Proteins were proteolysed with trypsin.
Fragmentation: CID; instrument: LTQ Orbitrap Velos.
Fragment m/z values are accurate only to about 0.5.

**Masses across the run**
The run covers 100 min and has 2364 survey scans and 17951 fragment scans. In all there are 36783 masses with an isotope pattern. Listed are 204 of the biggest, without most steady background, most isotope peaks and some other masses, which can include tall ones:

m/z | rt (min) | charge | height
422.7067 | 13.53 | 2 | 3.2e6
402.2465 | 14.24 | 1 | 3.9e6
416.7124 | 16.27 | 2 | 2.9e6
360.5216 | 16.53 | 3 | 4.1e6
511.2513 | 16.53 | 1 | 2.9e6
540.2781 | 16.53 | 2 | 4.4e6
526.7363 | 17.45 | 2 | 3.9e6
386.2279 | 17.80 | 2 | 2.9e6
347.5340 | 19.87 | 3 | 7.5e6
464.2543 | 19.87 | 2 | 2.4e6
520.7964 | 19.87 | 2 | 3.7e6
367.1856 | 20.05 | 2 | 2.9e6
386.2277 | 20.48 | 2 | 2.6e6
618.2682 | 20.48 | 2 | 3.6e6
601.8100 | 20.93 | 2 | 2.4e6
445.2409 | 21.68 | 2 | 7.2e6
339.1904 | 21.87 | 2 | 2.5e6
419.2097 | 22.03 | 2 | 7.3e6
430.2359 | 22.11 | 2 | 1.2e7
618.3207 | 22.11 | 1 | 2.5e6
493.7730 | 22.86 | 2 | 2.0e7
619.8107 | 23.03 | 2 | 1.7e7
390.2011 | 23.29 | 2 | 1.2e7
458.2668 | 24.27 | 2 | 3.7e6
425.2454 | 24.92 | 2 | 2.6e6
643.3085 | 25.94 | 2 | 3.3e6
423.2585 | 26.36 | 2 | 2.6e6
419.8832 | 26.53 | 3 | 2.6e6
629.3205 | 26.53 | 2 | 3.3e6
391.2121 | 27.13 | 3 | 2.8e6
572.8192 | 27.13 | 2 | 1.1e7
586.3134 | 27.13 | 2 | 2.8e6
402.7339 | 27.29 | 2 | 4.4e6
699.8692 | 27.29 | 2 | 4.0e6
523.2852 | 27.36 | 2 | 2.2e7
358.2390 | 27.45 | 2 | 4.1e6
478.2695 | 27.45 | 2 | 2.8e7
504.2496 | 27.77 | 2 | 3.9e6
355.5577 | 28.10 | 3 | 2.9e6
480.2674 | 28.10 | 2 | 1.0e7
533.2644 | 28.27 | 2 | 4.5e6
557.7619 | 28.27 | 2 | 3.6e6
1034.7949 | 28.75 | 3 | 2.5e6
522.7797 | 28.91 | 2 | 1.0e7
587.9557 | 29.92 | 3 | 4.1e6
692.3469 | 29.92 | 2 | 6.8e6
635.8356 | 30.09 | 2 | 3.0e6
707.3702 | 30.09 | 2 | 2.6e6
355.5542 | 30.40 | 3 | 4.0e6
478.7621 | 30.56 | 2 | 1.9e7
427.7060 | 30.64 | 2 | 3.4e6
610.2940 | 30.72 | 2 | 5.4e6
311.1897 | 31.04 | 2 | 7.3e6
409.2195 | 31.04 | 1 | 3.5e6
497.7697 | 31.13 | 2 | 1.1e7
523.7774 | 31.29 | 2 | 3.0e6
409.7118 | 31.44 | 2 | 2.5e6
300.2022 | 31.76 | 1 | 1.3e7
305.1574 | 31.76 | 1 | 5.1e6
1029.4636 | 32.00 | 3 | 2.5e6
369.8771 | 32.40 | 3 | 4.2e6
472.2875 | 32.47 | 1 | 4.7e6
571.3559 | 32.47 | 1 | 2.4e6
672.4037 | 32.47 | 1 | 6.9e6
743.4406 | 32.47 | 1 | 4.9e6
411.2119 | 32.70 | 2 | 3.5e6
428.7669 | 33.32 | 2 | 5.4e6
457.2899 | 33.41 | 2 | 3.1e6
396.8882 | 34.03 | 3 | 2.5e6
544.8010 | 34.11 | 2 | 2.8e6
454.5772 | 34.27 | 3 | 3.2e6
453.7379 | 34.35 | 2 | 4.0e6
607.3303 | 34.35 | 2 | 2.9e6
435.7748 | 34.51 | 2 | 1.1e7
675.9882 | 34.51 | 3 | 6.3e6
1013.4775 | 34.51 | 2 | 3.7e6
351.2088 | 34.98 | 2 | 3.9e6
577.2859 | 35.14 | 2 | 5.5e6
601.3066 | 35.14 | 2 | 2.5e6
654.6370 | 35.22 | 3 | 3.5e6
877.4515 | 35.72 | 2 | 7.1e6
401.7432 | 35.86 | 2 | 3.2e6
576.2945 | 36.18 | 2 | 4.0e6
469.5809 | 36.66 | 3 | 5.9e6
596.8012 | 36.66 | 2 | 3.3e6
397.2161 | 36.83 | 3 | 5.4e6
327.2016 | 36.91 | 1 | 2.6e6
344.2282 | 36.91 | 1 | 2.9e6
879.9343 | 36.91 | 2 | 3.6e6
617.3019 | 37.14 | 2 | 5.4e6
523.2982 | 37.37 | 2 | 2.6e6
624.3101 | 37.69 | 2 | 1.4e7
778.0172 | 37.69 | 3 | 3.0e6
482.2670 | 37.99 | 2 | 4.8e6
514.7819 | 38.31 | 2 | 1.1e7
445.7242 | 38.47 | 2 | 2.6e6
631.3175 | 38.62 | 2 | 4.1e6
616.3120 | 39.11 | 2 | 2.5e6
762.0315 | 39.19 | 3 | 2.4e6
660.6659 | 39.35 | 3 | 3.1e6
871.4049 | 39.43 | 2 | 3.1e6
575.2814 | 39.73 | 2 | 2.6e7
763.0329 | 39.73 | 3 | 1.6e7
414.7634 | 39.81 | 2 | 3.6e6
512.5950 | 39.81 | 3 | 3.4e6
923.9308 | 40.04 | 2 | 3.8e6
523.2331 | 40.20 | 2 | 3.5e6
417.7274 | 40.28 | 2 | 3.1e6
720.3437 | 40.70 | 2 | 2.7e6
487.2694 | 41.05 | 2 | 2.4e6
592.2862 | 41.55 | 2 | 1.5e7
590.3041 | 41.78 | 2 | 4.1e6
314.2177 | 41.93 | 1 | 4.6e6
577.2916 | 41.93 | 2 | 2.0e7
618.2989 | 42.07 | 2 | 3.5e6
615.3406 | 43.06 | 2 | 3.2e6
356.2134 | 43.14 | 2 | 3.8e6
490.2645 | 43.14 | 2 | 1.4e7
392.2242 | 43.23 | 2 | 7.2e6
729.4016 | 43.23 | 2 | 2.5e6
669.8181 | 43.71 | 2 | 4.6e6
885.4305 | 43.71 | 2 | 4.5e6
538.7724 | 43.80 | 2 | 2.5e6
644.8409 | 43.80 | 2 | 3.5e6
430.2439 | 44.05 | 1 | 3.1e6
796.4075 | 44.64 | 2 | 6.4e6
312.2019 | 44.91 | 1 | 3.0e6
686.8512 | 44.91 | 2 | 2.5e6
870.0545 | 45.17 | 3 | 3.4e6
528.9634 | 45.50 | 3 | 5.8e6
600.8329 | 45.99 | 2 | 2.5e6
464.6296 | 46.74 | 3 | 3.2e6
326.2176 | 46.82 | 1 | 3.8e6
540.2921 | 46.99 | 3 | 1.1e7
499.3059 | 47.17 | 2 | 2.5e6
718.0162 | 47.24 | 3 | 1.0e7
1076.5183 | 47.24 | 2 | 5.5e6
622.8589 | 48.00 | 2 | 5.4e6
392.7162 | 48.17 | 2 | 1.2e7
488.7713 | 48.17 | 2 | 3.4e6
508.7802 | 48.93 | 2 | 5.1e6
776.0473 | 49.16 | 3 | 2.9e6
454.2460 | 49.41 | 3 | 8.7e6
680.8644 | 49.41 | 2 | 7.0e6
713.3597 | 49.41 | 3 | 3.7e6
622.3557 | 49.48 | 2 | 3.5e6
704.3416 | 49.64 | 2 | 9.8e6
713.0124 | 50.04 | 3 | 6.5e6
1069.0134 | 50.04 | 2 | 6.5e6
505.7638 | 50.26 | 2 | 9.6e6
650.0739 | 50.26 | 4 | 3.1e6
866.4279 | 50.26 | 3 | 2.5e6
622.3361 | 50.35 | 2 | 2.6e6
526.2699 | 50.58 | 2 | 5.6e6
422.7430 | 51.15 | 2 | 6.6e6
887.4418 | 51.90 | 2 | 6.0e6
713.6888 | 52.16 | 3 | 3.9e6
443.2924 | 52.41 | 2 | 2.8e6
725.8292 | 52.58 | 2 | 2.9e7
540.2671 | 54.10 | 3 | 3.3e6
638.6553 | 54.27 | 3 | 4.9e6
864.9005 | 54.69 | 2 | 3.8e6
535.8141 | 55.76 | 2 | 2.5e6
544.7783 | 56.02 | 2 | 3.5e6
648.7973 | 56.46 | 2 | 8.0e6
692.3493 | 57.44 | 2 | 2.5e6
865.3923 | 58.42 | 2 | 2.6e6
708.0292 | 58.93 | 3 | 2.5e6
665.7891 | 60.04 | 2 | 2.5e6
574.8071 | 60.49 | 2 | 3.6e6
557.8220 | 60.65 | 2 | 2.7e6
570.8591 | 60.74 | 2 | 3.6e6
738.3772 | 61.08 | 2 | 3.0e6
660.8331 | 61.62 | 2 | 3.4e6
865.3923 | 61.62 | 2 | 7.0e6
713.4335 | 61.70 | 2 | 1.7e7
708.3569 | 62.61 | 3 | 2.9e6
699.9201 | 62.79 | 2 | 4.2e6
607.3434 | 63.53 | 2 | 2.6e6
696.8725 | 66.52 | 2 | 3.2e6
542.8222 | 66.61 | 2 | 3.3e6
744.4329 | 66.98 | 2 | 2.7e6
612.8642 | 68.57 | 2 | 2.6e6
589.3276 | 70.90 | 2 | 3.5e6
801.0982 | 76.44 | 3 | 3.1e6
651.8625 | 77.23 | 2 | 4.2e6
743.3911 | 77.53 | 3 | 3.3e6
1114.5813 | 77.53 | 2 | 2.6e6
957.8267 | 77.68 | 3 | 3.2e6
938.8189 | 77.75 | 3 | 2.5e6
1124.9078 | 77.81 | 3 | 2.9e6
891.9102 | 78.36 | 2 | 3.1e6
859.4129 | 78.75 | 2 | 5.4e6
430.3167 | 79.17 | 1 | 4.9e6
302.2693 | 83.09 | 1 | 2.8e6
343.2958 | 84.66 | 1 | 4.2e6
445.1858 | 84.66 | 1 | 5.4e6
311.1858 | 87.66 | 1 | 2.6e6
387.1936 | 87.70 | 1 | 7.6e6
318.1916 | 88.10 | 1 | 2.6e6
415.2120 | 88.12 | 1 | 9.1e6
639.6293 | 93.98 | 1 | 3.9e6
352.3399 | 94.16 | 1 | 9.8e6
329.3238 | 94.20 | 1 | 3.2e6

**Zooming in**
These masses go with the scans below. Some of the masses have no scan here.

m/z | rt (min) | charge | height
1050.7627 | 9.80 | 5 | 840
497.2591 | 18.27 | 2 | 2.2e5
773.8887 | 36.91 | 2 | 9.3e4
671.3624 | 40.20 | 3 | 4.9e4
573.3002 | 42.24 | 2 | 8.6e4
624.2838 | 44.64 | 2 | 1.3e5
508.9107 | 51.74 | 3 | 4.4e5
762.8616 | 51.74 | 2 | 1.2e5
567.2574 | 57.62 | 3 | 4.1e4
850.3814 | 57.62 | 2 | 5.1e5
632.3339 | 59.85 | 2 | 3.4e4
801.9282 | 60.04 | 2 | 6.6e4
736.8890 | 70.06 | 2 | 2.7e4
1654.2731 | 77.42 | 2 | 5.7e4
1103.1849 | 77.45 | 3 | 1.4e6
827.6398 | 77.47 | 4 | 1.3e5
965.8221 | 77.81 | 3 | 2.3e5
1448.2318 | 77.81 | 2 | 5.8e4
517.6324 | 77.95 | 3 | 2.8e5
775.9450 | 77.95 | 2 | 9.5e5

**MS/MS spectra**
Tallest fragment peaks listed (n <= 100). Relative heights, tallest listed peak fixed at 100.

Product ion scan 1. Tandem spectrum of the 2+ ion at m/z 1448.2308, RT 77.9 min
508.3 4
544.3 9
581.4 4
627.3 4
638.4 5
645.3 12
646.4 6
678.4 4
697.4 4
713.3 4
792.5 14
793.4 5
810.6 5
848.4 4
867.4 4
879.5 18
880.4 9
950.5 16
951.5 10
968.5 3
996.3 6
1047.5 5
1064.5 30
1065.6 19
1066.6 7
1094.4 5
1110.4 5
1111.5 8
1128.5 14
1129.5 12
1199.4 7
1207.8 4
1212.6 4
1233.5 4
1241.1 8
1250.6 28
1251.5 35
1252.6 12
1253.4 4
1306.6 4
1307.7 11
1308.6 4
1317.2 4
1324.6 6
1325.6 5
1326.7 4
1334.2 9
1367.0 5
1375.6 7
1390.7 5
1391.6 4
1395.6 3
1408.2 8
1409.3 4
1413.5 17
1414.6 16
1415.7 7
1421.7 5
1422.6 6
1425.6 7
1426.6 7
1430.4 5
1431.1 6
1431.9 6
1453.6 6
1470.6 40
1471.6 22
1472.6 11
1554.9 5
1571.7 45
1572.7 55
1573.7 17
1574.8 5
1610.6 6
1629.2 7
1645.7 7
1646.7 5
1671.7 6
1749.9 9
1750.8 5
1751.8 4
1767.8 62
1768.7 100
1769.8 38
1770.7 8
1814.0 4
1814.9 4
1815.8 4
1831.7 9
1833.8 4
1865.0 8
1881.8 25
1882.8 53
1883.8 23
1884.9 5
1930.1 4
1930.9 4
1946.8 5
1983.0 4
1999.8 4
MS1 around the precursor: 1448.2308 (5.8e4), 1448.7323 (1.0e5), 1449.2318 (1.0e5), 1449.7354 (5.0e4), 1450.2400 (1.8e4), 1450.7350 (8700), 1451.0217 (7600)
Matched peaks: 544.3 = y_5+; 581.4 = b_6-H2O+; 627.3 = y_6-H2O+; 645.3 = y_6+; 646.4 = y_6+ isotope; 713.3 = b_7+; 792.5 = y_7+; 793.4 = y_7+ isotope; 867.4 = b_9-H2O+; 879.5 = y_8+; 880.4 = y_8+ isotope; 950.5 = y_9+; 951.5 = y_9+ isotope; 1064.5 = y_10+; 1065.6 = y_10+ isotope; 1110.4 = b_11-H2O+; 1111.5 = b_11-NH3+; 1128.5 = b_11+; 1129.5 = b_11+ isotope; 1233.5 = y_11-NH3+; 1250.6 = y_11+; 1306.6 = b_13-H2O+; 1307.7 = b_13-NH3+; 1308.6 = b_13-NH3+ isotope; 1324.6 = b_13+; 1325.6 = b_13+ isotope; 1334.2 = y_25++; 1395.6 = y_12-H2O+; 1413.5 = y_12+; 1414.6 = y_12+ isotope; 1425.6 = b_14+; 1426.6 = b_14+ isotope; 1453.6 = y_13-NH3+; 1470.6 = y_13+; 1471.6 = y_13+ isotope; 1571.7 = y_14+; 1645.7 = b_16+; 1646.7 = b_16+ isotope; 1749.9 = y_16-H2O+; 1767.8 = y_16+; 1831.7 = b_17+; 1881.8 = y_17+; 1999.8 = b_19-NH3+
Candidate sequences:
* LDGITVNATENPVTGYWNASFTGLNLK (0.99)

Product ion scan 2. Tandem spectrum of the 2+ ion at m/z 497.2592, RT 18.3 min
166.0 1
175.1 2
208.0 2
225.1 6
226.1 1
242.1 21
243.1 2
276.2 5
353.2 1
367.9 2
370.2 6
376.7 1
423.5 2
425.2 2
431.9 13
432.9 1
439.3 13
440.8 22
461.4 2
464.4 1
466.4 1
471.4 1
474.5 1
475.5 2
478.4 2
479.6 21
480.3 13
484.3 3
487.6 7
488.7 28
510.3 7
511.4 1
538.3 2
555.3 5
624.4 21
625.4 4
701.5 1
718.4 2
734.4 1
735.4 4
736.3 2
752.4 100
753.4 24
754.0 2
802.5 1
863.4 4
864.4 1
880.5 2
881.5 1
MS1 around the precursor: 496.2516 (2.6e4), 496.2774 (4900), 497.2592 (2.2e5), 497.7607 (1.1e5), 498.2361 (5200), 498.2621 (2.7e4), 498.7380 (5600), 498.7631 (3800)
Matched peaks: 175.1 = y_1+; 225.1 = b_2-NH3+; 242.1 = b_2+; 276.2 = y_2+; 367.9 = y_6-H2O++; 370.2 = b_3+; 431.9 = y_7-H2O++; 439.3 = y_3+; 440.8 = y_7++; 484.3 = b_4+; 510.3 = y_4+; 511.4 = y_4+ isotope; 555.3 = b_5+; 624.4 = y_5+; 625.4 = y_5+ isotope; 735.4 = y_6-NH3+; 736.3 = y_6-NH3+ isotope; 752.4 = y_6+; 753.4 = y_6+ isotope; 863.4 = y_7-NH3+; 864.4 = y_7-NH3+ isotope
Candidate sequences:
* IQQNAYTR (0.99)

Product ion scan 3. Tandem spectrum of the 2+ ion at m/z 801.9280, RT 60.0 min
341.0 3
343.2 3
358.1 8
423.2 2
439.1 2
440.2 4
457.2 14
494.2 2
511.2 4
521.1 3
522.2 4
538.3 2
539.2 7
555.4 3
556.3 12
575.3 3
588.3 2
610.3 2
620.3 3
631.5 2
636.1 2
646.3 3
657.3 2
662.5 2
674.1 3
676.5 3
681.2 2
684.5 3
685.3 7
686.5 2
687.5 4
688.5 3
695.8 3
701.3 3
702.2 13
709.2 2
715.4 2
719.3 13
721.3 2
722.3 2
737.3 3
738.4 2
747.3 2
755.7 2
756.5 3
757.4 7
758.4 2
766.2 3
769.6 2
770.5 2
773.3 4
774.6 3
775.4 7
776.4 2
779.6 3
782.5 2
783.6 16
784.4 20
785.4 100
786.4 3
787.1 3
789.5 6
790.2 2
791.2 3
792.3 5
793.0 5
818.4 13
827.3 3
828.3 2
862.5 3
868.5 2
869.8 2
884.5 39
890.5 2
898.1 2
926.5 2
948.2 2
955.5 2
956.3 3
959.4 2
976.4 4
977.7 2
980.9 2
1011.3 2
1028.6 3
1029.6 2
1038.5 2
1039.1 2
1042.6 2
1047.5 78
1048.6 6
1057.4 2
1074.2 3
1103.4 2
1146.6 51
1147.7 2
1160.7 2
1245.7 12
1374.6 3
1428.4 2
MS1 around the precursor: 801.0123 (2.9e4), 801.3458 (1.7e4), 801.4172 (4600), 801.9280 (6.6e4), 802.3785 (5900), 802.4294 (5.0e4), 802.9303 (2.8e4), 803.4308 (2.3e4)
Matched peaks: 341.0 = b_3-NH3+; 358.1 = b_3+; 440.2 = b_4-NH3+; 457.2 = b_4+; 538.3 = b_5-H2O+; 539.2 = b_5-NH3+; 556.3 = b_5+; 575.3 = y_5+; 701.3 = b_6-H2O+; 702.2 = b_6-NH3+; 719.3 = b_6+; 785.4 = y_7+; 786.4 = y_7+ isotope; 818.4 = b_7+; 884.5 = y_8+; 1028.6 = b_9+; 1047.5 = y_9+; 1048.6 = y_9+ isotope; 1146.6 = y_10+; 1147.7 = y_10+ isotope; 1245.7 = y_11+
Candidate sequences:
* NNEVVYVPLSEAIR (0.99)

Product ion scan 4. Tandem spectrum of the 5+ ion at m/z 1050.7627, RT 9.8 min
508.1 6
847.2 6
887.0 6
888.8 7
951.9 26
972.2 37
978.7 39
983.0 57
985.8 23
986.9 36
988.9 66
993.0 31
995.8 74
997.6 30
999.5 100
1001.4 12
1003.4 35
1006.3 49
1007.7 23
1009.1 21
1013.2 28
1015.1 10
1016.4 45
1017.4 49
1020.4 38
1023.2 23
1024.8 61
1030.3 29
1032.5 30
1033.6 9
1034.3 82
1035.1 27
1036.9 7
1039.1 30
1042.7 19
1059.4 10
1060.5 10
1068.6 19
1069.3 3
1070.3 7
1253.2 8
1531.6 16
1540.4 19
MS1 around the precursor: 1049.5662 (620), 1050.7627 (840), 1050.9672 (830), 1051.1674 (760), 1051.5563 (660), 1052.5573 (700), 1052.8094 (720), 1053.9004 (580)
Matched peaks: none
Candidate sequences: none found

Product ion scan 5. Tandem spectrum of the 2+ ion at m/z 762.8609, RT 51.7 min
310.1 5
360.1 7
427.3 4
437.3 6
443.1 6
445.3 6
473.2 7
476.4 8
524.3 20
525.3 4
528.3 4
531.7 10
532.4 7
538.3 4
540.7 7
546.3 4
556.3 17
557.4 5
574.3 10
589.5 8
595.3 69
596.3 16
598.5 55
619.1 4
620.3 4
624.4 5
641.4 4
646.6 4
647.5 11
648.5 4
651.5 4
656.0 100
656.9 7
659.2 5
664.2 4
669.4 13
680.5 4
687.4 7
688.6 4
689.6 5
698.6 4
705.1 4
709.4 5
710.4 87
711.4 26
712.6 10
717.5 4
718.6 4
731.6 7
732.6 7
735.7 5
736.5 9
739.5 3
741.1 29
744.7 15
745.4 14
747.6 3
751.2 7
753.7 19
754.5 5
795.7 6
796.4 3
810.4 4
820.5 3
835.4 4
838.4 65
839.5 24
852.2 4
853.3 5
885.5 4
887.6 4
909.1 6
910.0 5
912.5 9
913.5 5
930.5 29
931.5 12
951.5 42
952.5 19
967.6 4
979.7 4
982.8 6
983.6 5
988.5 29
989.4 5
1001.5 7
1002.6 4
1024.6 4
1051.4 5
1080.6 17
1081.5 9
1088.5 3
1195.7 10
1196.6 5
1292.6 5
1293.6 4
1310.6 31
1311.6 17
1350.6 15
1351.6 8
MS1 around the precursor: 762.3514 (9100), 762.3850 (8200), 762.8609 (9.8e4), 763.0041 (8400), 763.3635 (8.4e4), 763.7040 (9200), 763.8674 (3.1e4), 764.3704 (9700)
Matched peaks: 427.3 = b_4-H2O+; 437.3 = y_3+; 445.3 = b_4+; 524.3 = y_4+; 525.3 = y_4+ isotope; 546.3 = a_5+; 556.3 = b_5-H2O+; 557.4 = b_5-H2O+ isotope; 574.3 = b_5+; 595.3 = y_5+; 596.3 = y_5+ isotope; 598.5 = y_10++; 656.0 = y_11++; 669.4 = b_6-H2O+; 687.4 = b_6+; 710.4 = y_6+; 711.4 = y_6+ isotope; 753.7 = parent-H2O++; 838.4 = y_7+; 839.5 = y_7+ isotope; 912.5 = b_8-H2O+; 930.5 = b_8+; 931.5 = b_8+ isotope; 951.5 = y_8+; 952.5 = y_8+ isotope; 1001.5 = b_9+; 1002.6 = b_9+ isotope; 1080.6 = y_9+; 1081.5 = y_9+ isotope; 1088.5 = b_10+; 1195.7 = y_10+; 1196.6 = y_10+ isotope; 1292.6 = y_11-H2O+; 1310.6 = y_11+; 1311.6 = y_11+ isotope; 1350.6 = b_12+; 1351.6 = b_12+ isotope
Candidate sequences:
* TIDDELKDASFDR (0.99)

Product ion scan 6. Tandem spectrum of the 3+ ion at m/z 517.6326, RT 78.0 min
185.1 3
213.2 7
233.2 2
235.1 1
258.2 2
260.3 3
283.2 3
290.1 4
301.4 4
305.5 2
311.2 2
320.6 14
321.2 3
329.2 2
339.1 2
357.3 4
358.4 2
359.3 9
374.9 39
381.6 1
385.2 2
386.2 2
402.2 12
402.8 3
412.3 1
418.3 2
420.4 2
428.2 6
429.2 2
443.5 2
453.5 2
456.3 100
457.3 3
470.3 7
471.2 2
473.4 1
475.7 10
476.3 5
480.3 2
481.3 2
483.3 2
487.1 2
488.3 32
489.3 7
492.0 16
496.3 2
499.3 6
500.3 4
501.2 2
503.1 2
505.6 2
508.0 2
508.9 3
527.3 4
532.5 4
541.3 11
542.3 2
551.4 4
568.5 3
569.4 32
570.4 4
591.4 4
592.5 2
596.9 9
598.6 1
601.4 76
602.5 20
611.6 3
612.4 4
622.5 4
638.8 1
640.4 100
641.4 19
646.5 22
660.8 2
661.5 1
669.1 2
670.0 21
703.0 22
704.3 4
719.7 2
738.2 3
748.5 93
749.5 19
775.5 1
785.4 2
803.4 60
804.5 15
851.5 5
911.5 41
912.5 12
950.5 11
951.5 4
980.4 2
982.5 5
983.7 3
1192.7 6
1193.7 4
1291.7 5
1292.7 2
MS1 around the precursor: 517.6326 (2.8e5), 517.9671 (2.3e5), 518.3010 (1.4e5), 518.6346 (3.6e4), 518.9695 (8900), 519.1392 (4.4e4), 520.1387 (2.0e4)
Matched peaks: 185.1 = a_2+; 213.2 = b_2+; 260.3 = y_2+; 320.6 = b_7++; 359.3 = y_3+; 374.9 = y_6++; 402.2 = b_8++; 456.3 = y_7++; 475.7 = b_9++; 488.3 = y_4+; 489.3 = y_4+ isotope; 492.0 = y_8++; 541.3 = y_9++ or a_6+; 551.4 = b_6-H2O+; 569.4 = b_6+; 570.4 = b_6+ isotope; 596.9 = b_11++ or y_10-H2O++; 601.4 = y_5+; 602.5 = y_5+ isotope; 640.4 = b_7+; 646.5 = b_12++; 670.0 = y_12++; 703.0 = b_13++; 748.5 = y_6+; 749.5 = y_6+ isotope; 803.4 = b_8+; 804.5 = b_8+ isotope; 911.5 = y_7+; 912.5 = y_7+ isotope; 950.5 = b_9+; 951.5 = b_9+ isotope; 982.5 = y_8+; 983.7 = y_8+ isotope; 1192.7 = b_11+; 1193.7 = b_11+ isotope; 1291.7 = b_12+; 1292.7 = b_12+ isotope
Candidate sequences:
* IVGAEVAYFIEVLK (0.99)

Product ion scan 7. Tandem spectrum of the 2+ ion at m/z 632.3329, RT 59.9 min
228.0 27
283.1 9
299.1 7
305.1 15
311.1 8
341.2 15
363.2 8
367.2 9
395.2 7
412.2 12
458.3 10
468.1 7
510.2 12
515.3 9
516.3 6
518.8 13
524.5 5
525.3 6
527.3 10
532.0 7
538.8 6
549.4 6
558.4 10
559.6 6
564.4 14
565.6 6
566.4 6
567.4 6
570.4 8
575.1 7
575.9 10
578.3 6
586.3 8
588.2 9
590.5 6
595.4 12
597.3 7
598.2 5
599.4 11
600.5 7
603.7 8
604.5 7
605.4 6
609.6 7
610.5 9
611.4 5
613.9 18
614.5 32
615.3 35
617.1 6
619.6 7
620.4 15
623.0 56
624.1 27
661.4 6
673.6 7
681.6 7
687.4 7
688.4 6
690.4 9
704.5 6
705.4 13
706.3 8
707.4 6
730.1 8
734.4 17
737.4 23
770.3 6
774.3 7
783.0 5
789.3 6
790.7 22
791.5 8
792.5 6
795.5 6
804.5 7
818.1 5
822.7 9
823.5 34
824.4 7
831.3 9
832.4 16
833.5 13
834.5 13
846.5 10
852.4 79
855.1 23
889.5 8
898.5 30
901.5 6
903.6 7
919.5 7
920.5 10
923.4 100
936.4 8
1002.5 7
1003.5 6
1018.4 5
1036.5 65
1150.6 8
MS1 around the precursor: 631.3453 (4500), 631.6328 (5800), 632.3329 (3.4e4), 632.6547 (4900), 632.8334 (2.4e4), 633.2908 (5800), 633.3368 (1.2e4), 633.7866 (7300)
Matched peaks: 228.0 = b_2+; 341.2 = b_3+; 363.2 = y_3+; 395.2 = b_4-NH3+; 412.2 = b_4+; 510.2 = y_4+; 518.8 = y_9++; 527.3 = b_5+; 575.9 = y_10++; 623.0 = parent-H2O++; 737.4 = y_6+; 852.4 = y_7+; 901.5 = b_8+; 923.4 = y_8+; 1018.4 = y_9-H2O+; 1036.5 = y_9+; 1150.6 = y_10+
Candidate sequences:
* INIADINFSEK (0.99)

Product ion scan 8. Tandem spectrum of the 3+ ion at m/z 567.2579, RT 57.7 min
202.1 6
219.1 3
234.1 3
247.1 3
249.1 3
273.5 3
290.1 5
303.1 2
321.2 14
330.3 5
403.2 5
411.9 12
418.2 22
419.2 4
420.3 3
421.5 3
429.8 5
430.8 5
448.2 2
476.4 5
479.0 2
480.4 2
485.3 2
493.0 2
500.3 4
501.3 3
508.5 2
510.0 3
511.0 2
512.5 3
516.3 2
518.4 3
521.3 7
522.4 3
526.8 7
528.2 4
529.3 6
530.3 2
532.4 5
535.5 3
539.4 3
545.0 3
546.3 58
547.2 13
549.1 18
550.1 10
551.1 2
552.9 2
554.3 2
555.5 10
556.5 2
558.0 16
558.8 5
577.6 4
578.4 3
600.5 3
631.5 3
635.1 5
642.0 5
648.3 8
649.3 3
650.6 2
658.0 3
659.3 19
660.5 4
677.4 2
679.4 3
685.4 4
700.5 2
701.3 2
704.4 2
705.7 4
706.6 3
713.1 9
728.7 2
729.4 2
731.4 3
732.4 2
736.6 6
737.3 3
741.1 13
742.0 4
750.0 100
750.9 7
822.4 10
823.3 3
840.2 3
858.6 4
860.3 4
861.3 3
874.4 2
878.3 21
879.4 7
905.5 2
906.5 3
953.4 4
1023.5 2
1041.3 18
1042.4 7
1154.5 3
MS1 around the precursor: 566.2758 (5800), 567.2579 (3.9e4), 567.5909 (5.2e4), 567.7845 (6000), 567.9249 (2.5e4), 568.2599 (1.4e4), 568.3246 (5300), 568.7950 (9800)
Matched peaks: 202.1 = b_2+; 290.1 = y_2+; 411.9 = y_6++; 418.2 = y_3+; 419.2 = y_3+ isotope; 546.3 = y_4+; 547.2 = y_4+ isotope; 648.3 = b_6+; 649.3 = b_6+ isotope; 659.3 = y_5+; 660.5 = y_5+ isotope; 741.1 = y_12-H2O++ or y_12-NH3++; 750.0 = y_12++; 822.4 = y_6+; 823.3 = y_6+ isotope; 878.3 = b_8+; 879.4 = b_8+ isotope; 1041.3 = b_9+; 1042.4 = b_9+ isotope; 1154.5 = b_10+
Candidate sequences:
* SNPSDFTEYIQQDR (0.99)

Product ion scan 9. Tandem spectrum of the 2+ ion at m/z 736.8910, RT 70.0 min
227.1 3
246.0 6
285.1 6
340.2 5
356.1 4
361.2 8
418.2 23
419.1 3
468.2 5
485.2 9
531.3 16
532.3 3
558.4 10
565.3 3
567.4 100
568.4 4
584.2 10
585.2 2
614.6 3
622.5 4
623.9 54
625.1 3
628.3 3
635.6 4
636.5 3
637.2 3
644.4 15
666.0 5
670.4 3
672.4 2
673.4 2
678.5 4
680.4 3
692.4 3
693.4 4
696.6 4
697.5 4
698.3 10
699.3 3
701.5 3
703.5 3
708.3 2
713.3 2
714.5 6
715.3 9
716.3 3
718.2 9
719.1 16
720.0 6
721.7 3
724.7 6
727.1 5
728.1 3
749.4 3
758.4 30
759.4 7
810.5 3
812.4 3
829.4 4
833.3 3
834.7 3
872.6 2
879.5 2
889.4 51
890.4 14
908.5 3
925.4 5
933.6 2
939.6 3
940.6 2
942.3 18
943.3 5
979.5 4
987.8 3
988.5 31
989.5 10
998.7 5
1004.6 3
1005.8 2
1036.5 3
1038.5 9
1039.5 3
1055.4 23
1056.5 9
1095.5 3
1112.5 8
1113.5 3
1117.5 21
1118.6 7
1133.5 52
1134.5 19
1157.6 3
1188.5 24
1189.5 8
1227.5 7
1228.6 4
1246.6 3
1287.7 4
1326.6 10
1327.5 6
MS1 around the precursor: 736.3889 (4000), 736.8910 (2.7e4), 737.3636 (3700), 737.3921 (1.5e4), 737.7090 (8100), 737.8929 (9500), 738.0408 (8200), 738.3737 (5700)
Matched peaks: 285.1 = b_3+; 356.1 = b_4+; 361.2 = y_3+; 418.2 = y_4+; 419.1 = y_4+ isotope; 468.2 = b_5-NH3+; 485.2 = b_5+; 531.3 = y_5+; 532.3 = y_5+ isotope; 584.2 = b_6+; 585.2 = b_6+ isotope; 644.4 = y_6+ or y_12++; 698.3 = b_7-NH3+; 699.3 = b_7-NH3+ isotope; 715.3 = b_7+; 716.3 = b_7+ isotope; 758.4 = y_7+; 759.4 = y_7+ isotope; 812.4 = b_8-NH3+; 829.4 = b_8+; 889.4 = y_8+; 890.4 = y_8+ isotope; 925.4 = b_9-NH3+; 988.5 = y_9+; 989.5 = y_9+ isotope; 1038.5 = b_10-NH3+; 1039.5 = b_10-NH3+ isotope; 1055.4 = b_10+; 1056.5 = b_10+ isotope; 1095.5 = b_11-NH3+; 1112.5 = b_11+; 1113.5 = b_11+ isotope; 1117.5 = y_10+; 1118.6 = y_10+ isotope; 1188.5 = y_11+; 1189.5 = y_11+ isotope; 1227.5 = b_12+; 1228.6 = b_12+ isotope; 1287.7 = y_12+; 1326.6 = b_13+; 1327.5 = b_13+ isotope
Candidate sequences:
* ANVAEVMNIIGDVK (0.99)

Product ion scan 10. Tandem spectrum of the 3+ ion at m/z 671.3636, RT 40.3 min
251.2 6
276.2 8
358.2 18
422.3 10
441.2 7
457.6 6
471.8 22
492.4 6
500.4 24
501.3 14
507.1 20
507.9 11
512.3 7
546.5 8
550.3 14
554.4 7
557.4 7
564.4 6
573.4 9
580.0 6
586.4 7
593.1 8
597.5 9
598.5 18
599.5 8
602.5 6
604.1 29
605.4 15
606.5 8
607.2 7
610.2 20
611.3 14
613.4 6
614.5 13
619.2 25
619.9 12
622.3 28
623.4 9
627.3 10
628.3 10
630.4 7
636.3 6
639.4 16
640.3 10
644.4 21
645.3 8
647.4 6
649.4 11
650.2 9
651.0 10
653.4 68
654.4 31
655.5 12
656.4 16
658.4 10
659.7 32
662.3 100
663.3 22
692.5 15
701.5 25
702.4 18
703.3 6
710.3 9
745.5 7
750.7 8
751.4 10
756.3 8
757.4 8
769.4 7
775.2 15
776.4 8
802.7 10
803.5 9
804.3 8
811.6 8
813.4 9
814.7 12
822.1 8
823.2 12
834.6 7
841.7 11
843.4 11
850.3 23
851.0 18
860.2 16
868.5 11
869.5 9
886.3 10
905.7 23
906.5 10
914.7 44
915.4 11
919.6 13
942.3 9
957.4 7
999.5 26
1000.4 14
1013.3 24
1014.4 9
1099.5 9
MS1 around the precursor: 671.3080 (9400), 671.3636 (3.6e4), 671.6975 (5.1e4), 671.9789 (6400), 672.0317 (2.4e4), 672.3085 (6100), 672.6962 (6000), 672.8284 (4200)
Matched peaks: none
Candidate sequences: none found

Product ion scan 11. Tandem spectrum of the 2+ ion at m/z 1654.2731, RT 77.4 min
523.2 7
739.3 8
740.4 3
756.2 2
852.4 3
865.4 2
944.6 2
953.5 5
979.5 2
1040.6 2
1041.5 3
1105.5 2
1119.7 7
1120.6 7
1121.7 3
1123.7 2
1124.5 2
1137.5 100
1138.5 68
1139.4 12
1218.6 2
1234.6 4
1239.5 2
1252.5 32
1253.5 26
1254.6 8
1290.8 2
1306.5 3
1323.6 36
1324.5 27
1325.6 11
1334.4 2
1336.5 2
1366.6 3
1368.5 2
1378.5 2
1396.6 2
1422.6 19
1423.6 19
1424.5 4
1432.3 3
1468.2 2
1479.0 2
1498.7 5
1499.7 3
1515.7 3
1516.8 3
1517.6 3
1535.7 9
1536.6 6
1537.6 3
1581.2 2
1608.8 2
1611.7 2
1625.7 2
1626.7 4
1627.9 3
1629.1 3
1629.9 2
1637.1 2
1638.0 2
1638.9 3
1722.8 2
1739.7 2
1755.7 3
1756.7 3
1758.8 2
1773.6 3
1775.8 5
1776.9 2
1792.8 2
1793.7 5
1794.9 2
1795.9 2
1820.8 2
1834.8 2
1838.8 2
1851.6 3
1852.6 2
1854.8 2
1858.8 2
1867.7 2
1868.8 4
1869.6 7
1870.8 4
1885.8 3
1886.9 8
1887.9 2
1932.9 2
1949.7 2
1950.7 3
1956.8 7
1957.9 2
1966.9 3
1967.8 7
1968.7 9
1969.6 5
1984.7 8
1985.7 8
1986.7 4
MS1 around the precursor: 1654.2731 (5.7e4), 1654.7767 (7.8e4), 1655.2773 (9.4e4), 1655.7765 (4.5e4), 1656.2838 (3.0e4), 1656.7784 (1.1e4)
Matched peaks: 523.2 = y_4+; 739.3 = y_6+; 740.4 = y_6+ isotope; 852.4 = y_7+; 953.5 = y_8+; 1105.5 = b_9-H2O+; 1137.5 = y_10+; 1138.5 = y_10+ isotope; 1234.6 = y_11-H2O+; 1252.5 = y_11+; 1253.5 = y_11+ isotope; 1306.5 = y_12-NH3+; 1323.6 = y_12+; 1422.6 = y_13+; 1423.6 = y_13+ isotope; 1498.7 = b_12-NH3+; 1499.7 = b_12-NH3+ isotope; 1515.7 = b_12+; 1516.8 = b_12+ isotope; 1535.7 = y_14+; 1536.6 = y_14+ isotope; 1625.7 = b_13-H2O+; 1626.7 = b_13-NH3+; 1627.9 = b_13-NH3+ isotope; 1755.7 = b_14-NH3+; 1756.7 = b_14-NH3+ isotope; 1775.8 = y_16-NH3+; 1776.9 = y_16-NH3+ isotope; 1868.8 = b_15-NH3+; 1885.8 = b_15+; 1966.9 = b_16-H2O+; 1967.8 = b_16-NH3+; 1968.7 = b_16-NH3+ isotope; 1984.7 = b_16+; 1985.7 = b_16+ isotope
Candidate sequences:
* FLLYTNENQDNYQELVADPSTITDSNFR (0.90)

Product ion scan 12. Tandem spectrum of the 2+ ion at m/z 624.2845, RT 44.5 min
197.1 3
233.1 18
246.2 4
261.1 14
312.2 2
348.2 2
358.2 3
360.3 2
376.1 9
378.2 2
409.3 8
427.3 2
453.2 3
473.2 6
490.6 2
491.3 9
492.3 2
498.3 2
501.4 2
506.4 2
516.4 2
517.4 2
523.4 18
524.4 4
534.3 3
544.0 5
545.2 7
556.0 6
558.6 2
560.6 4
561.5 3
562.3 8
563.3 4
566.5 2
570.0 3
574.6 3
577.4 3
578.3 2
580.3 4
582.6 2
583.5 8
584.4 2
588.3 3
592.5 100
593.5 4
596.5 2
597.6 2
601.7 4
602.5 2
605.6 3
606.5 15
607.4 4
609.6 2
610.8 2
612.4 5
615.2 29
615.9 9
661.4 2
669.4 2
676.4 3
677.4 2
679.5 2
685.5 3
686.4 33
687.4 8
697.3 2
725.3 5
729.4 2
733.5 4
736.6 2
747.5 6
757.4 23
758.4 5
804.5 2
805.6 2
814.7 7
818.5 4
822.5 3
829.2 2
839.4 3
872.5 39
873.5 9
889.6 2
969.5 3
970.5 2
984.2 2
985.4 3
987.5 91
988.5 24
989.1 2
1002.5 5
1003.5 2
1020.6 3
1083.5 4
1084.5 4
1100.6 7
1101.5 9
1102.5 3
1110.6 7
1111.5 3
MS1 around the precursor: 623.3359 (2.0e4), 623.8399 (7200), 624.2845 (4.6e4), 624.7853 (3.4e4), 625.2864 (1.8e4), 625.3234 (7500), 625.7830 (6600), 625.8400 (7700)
Matched peaks: 233.1 = a_2+; 246.2 = y_2+; 261.1 = b_2+; 348.2 = a_3+; 358.2 = b_3-H2O+; 376.1 = b_3+; 409.3 = y_3+; 473.2 = b_4-H2O+; 491.3 = b_4+; 492.3 = b_4+ isotope; 523.4 = y_4+; 524.4 = y_4+ isotope; 534.3 = a_5+; 562.3 = b_5+; 563.3 = b_5+ isotope; 615.2 = parent-H2O++; 669.4 = y_5-NH3+; 686.4 = y_5+; 687.4 = y_5+ isotope; 725.3 = b_6+; 757.4 = y_6+; 758.4 = y_6+ isotope; 839.4 = b_7+; 872.5 = y_7+; 873.5 = y_7+ isotope; 969.5 = y_8-H2O+; 985.4 = b_8-NH3+; 987.5 = y_8+; 988.5 = y_8+ isotope; 1002.5 = b_8+; 1003.5 = b_8+ isotope; 1084.5 = b_9-NH3+; 1100.6 = y_9+; 1101.5 = b_9+; 1102.5 = b_9+ isotope
Candidate sequences:
* M[+15.9949]LDDAYNYVK (0.99)

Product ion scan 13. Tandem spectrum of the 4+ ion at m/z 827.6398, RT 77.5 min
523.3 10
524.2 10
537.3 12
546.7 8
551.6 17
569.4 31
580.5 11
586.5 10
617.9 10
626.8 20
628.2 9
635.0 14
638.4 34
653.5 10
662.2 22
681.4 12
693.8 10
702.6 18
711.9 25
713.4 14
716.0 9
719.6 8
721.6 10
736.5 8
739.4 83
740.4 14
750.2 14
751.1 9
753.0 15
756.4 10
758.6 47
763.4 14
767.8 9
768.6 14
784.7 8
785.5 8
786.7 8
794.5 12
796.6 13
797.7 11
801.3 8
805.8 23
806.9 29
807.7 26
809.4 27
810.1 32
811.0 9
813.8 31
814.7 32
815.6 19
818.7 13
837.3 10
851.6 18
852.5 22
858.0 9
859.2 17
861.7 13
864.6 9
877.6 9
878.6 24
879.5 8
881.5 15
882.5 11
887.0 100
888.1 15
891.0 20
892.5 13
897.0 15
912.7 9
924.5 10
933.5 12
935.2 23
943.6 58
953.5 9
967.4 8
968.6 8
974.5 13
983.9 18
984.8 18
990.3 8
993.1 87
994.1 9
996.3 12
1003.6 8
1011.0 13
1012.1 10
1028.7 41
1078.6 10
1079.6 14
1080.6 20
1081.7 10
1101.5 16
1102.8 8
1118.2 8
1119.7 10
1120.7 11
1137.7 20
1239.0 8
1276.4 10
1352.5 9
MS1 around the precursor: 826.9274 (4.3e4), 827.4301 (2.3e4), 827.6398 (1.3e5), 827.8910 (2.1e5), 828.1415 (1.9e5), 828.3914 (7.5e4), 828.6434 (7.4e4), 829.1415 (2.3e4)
Same neutral mass as scan 11, at another charge and at about the same time. The peaks in common include that scan's y_4+, y_6+, y_7+, y_8+ and y_10+.
Matched peaks: 523.3 = y_4+; 537.3 = b_4+; 569.4 = y_10++; 638.4 = b_5+ or y_5+; 739.4 = y_6+; 740.4 = y_6+ isotope; 758.6 = b_12++; 768.6 = y_14++; 852.5 = y_7+; 881.5 = b_7+; 882.5 = b_7+ isotope; 887.0 = b_14++; 897.0 = y_16++; 943.6 = b_15++; 953.5 = y_8+; 993.1 = b_16++; 1028.7 = b_17++; 1119.7 = y_10-H2O+; 1137.7 = y_10+
Candidate sequences:
* FLLYTNENQDNYQELVADPSTITDSNFR (0.99)

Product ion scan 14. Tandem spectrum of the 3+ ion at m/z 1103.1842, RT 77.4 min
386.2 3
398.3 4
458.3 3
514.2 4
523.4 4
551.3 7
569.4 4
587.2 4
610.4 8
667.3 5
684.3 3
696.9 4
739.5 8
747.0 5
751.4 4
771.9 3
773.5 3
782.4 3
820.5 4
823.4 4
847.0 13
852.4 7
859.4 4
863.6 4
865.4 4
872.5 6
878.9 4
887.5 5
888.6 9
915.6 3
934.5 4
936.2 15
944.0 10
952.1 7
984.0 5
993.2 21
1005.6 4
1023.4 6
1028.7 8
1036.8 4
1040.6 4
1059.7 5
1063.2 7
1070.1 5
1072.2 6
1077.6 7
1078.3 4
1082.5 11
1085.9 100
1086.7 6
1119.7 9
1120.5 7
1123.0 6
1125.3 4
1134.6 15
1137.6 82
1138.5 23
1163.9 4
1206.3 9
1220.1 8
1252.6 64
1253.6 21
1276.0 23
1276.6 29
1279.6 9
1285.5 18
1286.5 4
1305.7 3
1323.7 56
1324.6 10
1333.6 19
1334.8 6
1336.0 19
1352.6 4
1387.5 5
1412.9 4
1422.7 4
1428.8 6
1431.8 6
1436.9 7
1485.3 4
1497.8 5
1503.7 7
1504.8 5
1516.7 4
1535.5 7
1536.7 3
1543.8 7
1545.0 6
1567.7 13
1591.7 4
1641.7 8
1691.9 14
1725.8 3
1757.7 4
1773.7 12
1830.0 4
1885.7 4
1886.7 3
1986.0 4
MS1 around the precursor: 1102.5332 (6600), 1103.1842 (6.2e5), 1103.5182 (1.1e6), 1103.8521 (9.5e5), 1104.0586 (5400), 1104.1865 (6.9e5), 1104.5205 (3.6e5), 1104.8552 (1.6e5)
The same neutral mass as scan 13, in a different charge state and at about the same time. The peaks in common include scan 13's b_16++, b_17++, y_4+, y_6+, y_7+ and y_10+.
Matched peaks: 523.4 = y_4+; 739.5 = y_6+; 852.4 = y_7+; 993.2 = b_16++; 1028.7 = b_17++; 1040.6 = y_9+; 1085.9 = b_18++; 1119.7 = y_10-H2O+; 1134.6 = b_19++; 1137.6 = y_10+; 1138.5 = y_10+ isotope; 1252.6 = y_11+; 1253.6 = y_11+ isotope; 1276.0 = b_22-H2O++; 1285.5 = b_22++; 1305.7 = y_12-H2O+; 1323.7 = y_12+; 1324.6 = y_12+ isotope; 1336.0 = y_23++ or b_23++; 1352.6 = b_11+; 1422.7 = y_13+; 1567.7 = b_27++; 1885.7 = b_15+; 1886.7 = b_15+ isotope
Candidate sequences:
* FLLYTNENQDNYQELVADPSTITDSNFR (0.90)

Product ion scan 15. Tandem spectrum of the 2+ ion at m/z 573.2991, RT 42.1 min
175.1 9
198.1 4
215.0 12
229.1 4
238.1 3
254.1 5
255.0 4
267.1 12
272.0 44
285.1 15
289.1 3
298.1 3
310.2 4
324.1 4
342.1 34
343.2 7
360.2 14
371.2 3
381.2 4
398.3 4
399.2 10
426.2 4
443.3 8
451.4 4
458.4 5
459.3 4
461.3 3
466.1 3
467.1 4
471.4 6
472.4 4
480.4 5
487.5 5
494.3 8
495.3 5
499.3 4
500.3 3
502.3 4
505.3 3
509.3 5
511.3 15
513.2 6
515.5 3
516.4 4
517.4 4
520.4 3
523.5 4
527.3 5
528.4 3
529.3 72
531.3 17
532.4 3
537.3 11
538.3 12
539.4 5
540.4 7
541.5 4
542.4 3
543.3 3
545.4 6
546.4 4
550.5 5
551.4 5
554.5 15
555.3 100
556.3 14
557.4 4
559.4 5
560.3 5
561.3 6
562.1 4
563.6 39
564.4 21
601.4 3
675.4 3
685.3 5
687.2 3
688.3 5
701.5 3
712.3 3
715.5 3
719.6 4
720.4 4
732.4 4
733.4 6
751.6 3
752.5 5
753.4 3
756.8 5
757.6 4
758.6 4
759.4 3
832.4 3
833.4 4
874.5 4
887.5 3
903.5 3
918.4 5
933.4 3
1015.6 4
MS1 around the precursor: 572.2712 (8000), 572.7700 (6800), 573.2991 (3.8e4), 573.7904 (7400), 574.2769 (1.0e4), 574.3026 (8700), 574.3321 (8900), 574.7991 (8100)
Matched peaks: none
Candidate sequences: no peptide assigned

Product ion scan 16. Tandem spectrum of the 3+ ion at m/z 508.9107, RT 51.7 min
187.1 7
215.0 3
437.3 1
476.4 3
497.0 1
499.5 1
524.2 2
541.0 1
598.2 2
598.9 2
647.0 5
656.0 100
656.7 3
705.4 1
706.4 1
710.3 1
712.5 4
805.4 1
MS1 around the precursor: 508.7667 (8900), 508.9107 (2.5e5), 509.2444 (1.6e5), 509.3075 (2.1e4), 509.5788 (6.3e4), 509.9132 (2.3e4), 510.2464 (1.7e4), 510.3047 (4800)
The same neutral mass as scan 5, at another charge and at about the same time. The peaks in common include that scan's y_4+, y_6+, y_10++ and y_11++.
Matched peaks: 187.1 = a_2+; 215.0 = b_2+; 476.4 = y_8++; 524.2 = y_4+; 598.2 = y_10++; 647.0 = y_11-H2O++; 656.0 = y_11++; 710.3 = y_6+; 712.5 = y_12++
Candidate sequences:
* TIDDELKDASFDR (0.99)

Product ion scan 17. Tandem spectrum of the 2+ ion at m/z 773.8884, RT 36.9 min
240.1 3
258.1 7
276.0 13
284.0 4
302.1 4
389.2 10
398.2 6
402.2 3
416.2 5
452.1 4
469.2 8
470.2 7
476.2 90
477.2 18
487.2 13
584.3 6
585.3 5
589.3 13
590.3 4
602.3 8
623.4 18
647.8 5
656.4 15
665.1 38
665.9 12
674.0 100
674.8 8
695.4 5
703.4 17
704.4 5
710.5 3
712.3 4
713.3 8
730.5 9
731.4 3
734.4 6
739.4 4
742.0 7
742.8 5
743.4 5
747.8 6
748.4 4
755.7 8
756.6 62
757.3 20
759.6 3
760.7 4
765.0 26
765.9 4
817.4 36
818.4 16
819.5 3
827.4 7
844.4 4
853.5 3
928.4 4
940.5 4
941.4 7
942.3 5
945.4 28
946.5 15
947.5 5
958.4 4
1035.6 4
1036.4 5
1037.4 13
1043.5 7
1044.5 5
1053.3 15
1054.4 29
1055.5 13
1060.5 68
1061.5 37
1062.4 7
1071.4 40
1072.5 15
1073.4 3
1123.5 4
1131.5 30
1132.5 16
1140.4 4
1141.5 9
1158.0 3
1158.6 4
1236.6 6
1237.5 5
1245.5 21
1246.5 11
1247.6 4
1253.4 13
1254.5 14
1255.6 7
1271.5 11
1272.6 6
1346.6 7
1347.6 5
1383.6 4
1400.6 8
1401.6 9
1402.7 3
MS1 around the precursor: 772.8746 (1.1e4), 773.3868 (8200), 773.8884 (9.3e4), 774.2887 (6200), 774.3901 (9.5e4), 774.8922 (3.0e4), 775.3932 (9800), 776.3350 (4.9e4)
Matched peaks: 258.1 = y_2-H2O+; 276.0 = y_2+; 284.0 = b_3-H2O+; 302.1 = b_3+; 389.2 = y_3+; 398.2 = b_4-H2O+; 416.2 = b_4+; 469.2 = b_5-H2O+; 476.2 = y_4+; 477.2 = y_4+ isotope; 487.2 = b_5+; 584.3 = b_6-H2O+; 589.3 = y_5+; 590.3 = y_5+ isotope; 602.3 = b_6+; 623.4 = y_11++; 674.0 = y_12++; 703.4 = y_6+; 704.4 = y_6+ isotope; 712.3 = b_7-H2O+; 713.3 = b_7-NH3+; 730.5 = y_13++ or b_7+; 765.0 = parent-H2O++; 817.4 = y_7+; 818.4 = y_7+ isotope; 844.4 = b_8+; 928.4 = y_8-NH3+; 945.4 = y_8+; 946.5 = y_8+ isotope; 958.4 = b_9+; 1053.3 = b_10-H2O+; 1054.4 = b_10-NH3+; 1055.5 = b_10-NH3+ isotope; 1060.5 = y_9+; 1061.5 = y_9+ isotope; 1071.4 = b_10+; 1072.5 = b_10+ isotope; 1131.5 = y_10+; 1132.5 = y_10+ isotope; 1140.4 = b_11-H2O+; 1141.5 = b_11-NH3+; 1158.6 = b_11+; 1245.5 = y_11+; 1246.5 = y_11+ isotope; 1254.5 = b_12-NH3+; 1255.6 = b_12-NH3+ isotope; 1271.5 = b_12+; 1272.6 = b_12+ isotope; 1346.6 = y_12+; 1347.6 = y_12+ isotope; 1383.6 = b_13-NH3+; 1400.6 = b_13+
Candidate sequences:
* SLTNAN[+0.9840]QNNISIEK (0.98)

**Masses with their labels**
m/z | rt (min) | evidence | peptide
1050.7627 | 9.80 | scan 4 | no label
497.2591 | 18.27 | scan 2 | IQQNAYTR
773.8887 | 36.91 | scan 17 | SLTNAN[+0.9840]QNNISIEK
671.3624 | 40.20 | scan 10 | no label
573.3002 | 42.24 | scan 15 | no label
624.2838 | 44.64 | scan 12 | M[+15.9949]LDDAYNYVK
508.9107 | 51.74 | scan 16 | TIDDELKDASFDR
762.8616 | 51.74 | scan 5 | TIDDELKDASFDR
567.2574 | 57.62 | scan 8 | SNPSDFTEYIQQDR
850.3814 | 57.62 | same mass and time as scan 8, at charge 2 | SNPSDFTEYIQQDR
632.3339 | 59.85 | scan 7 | INIADINFSEK
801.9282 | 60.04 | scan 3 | NNEVVYVPLSEAIR
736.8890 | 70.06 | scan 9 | ANVAEVMNIIGDVK
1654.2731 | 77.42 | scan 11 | FLLYTNENQDNYQELVADPSTITDSNFR
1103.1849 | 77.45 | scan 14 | FLLYTNENQDNYQELVADPSTITDSNFR
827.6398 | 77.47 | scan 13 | FLLYTNENQDNYQELVADPSTITDSNFR
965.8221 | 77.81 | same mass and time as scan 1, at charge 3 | LDGITVNATENPVTGYWNASFTGLNLK
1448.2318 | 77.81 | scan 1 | LDGITVNATENPVTGYWNASFTGLNLK
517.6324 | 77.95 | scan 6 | IVGAEVAYFIEVLK
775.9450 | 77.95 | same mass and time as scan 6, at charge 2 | IVGAEVAYFIEVLK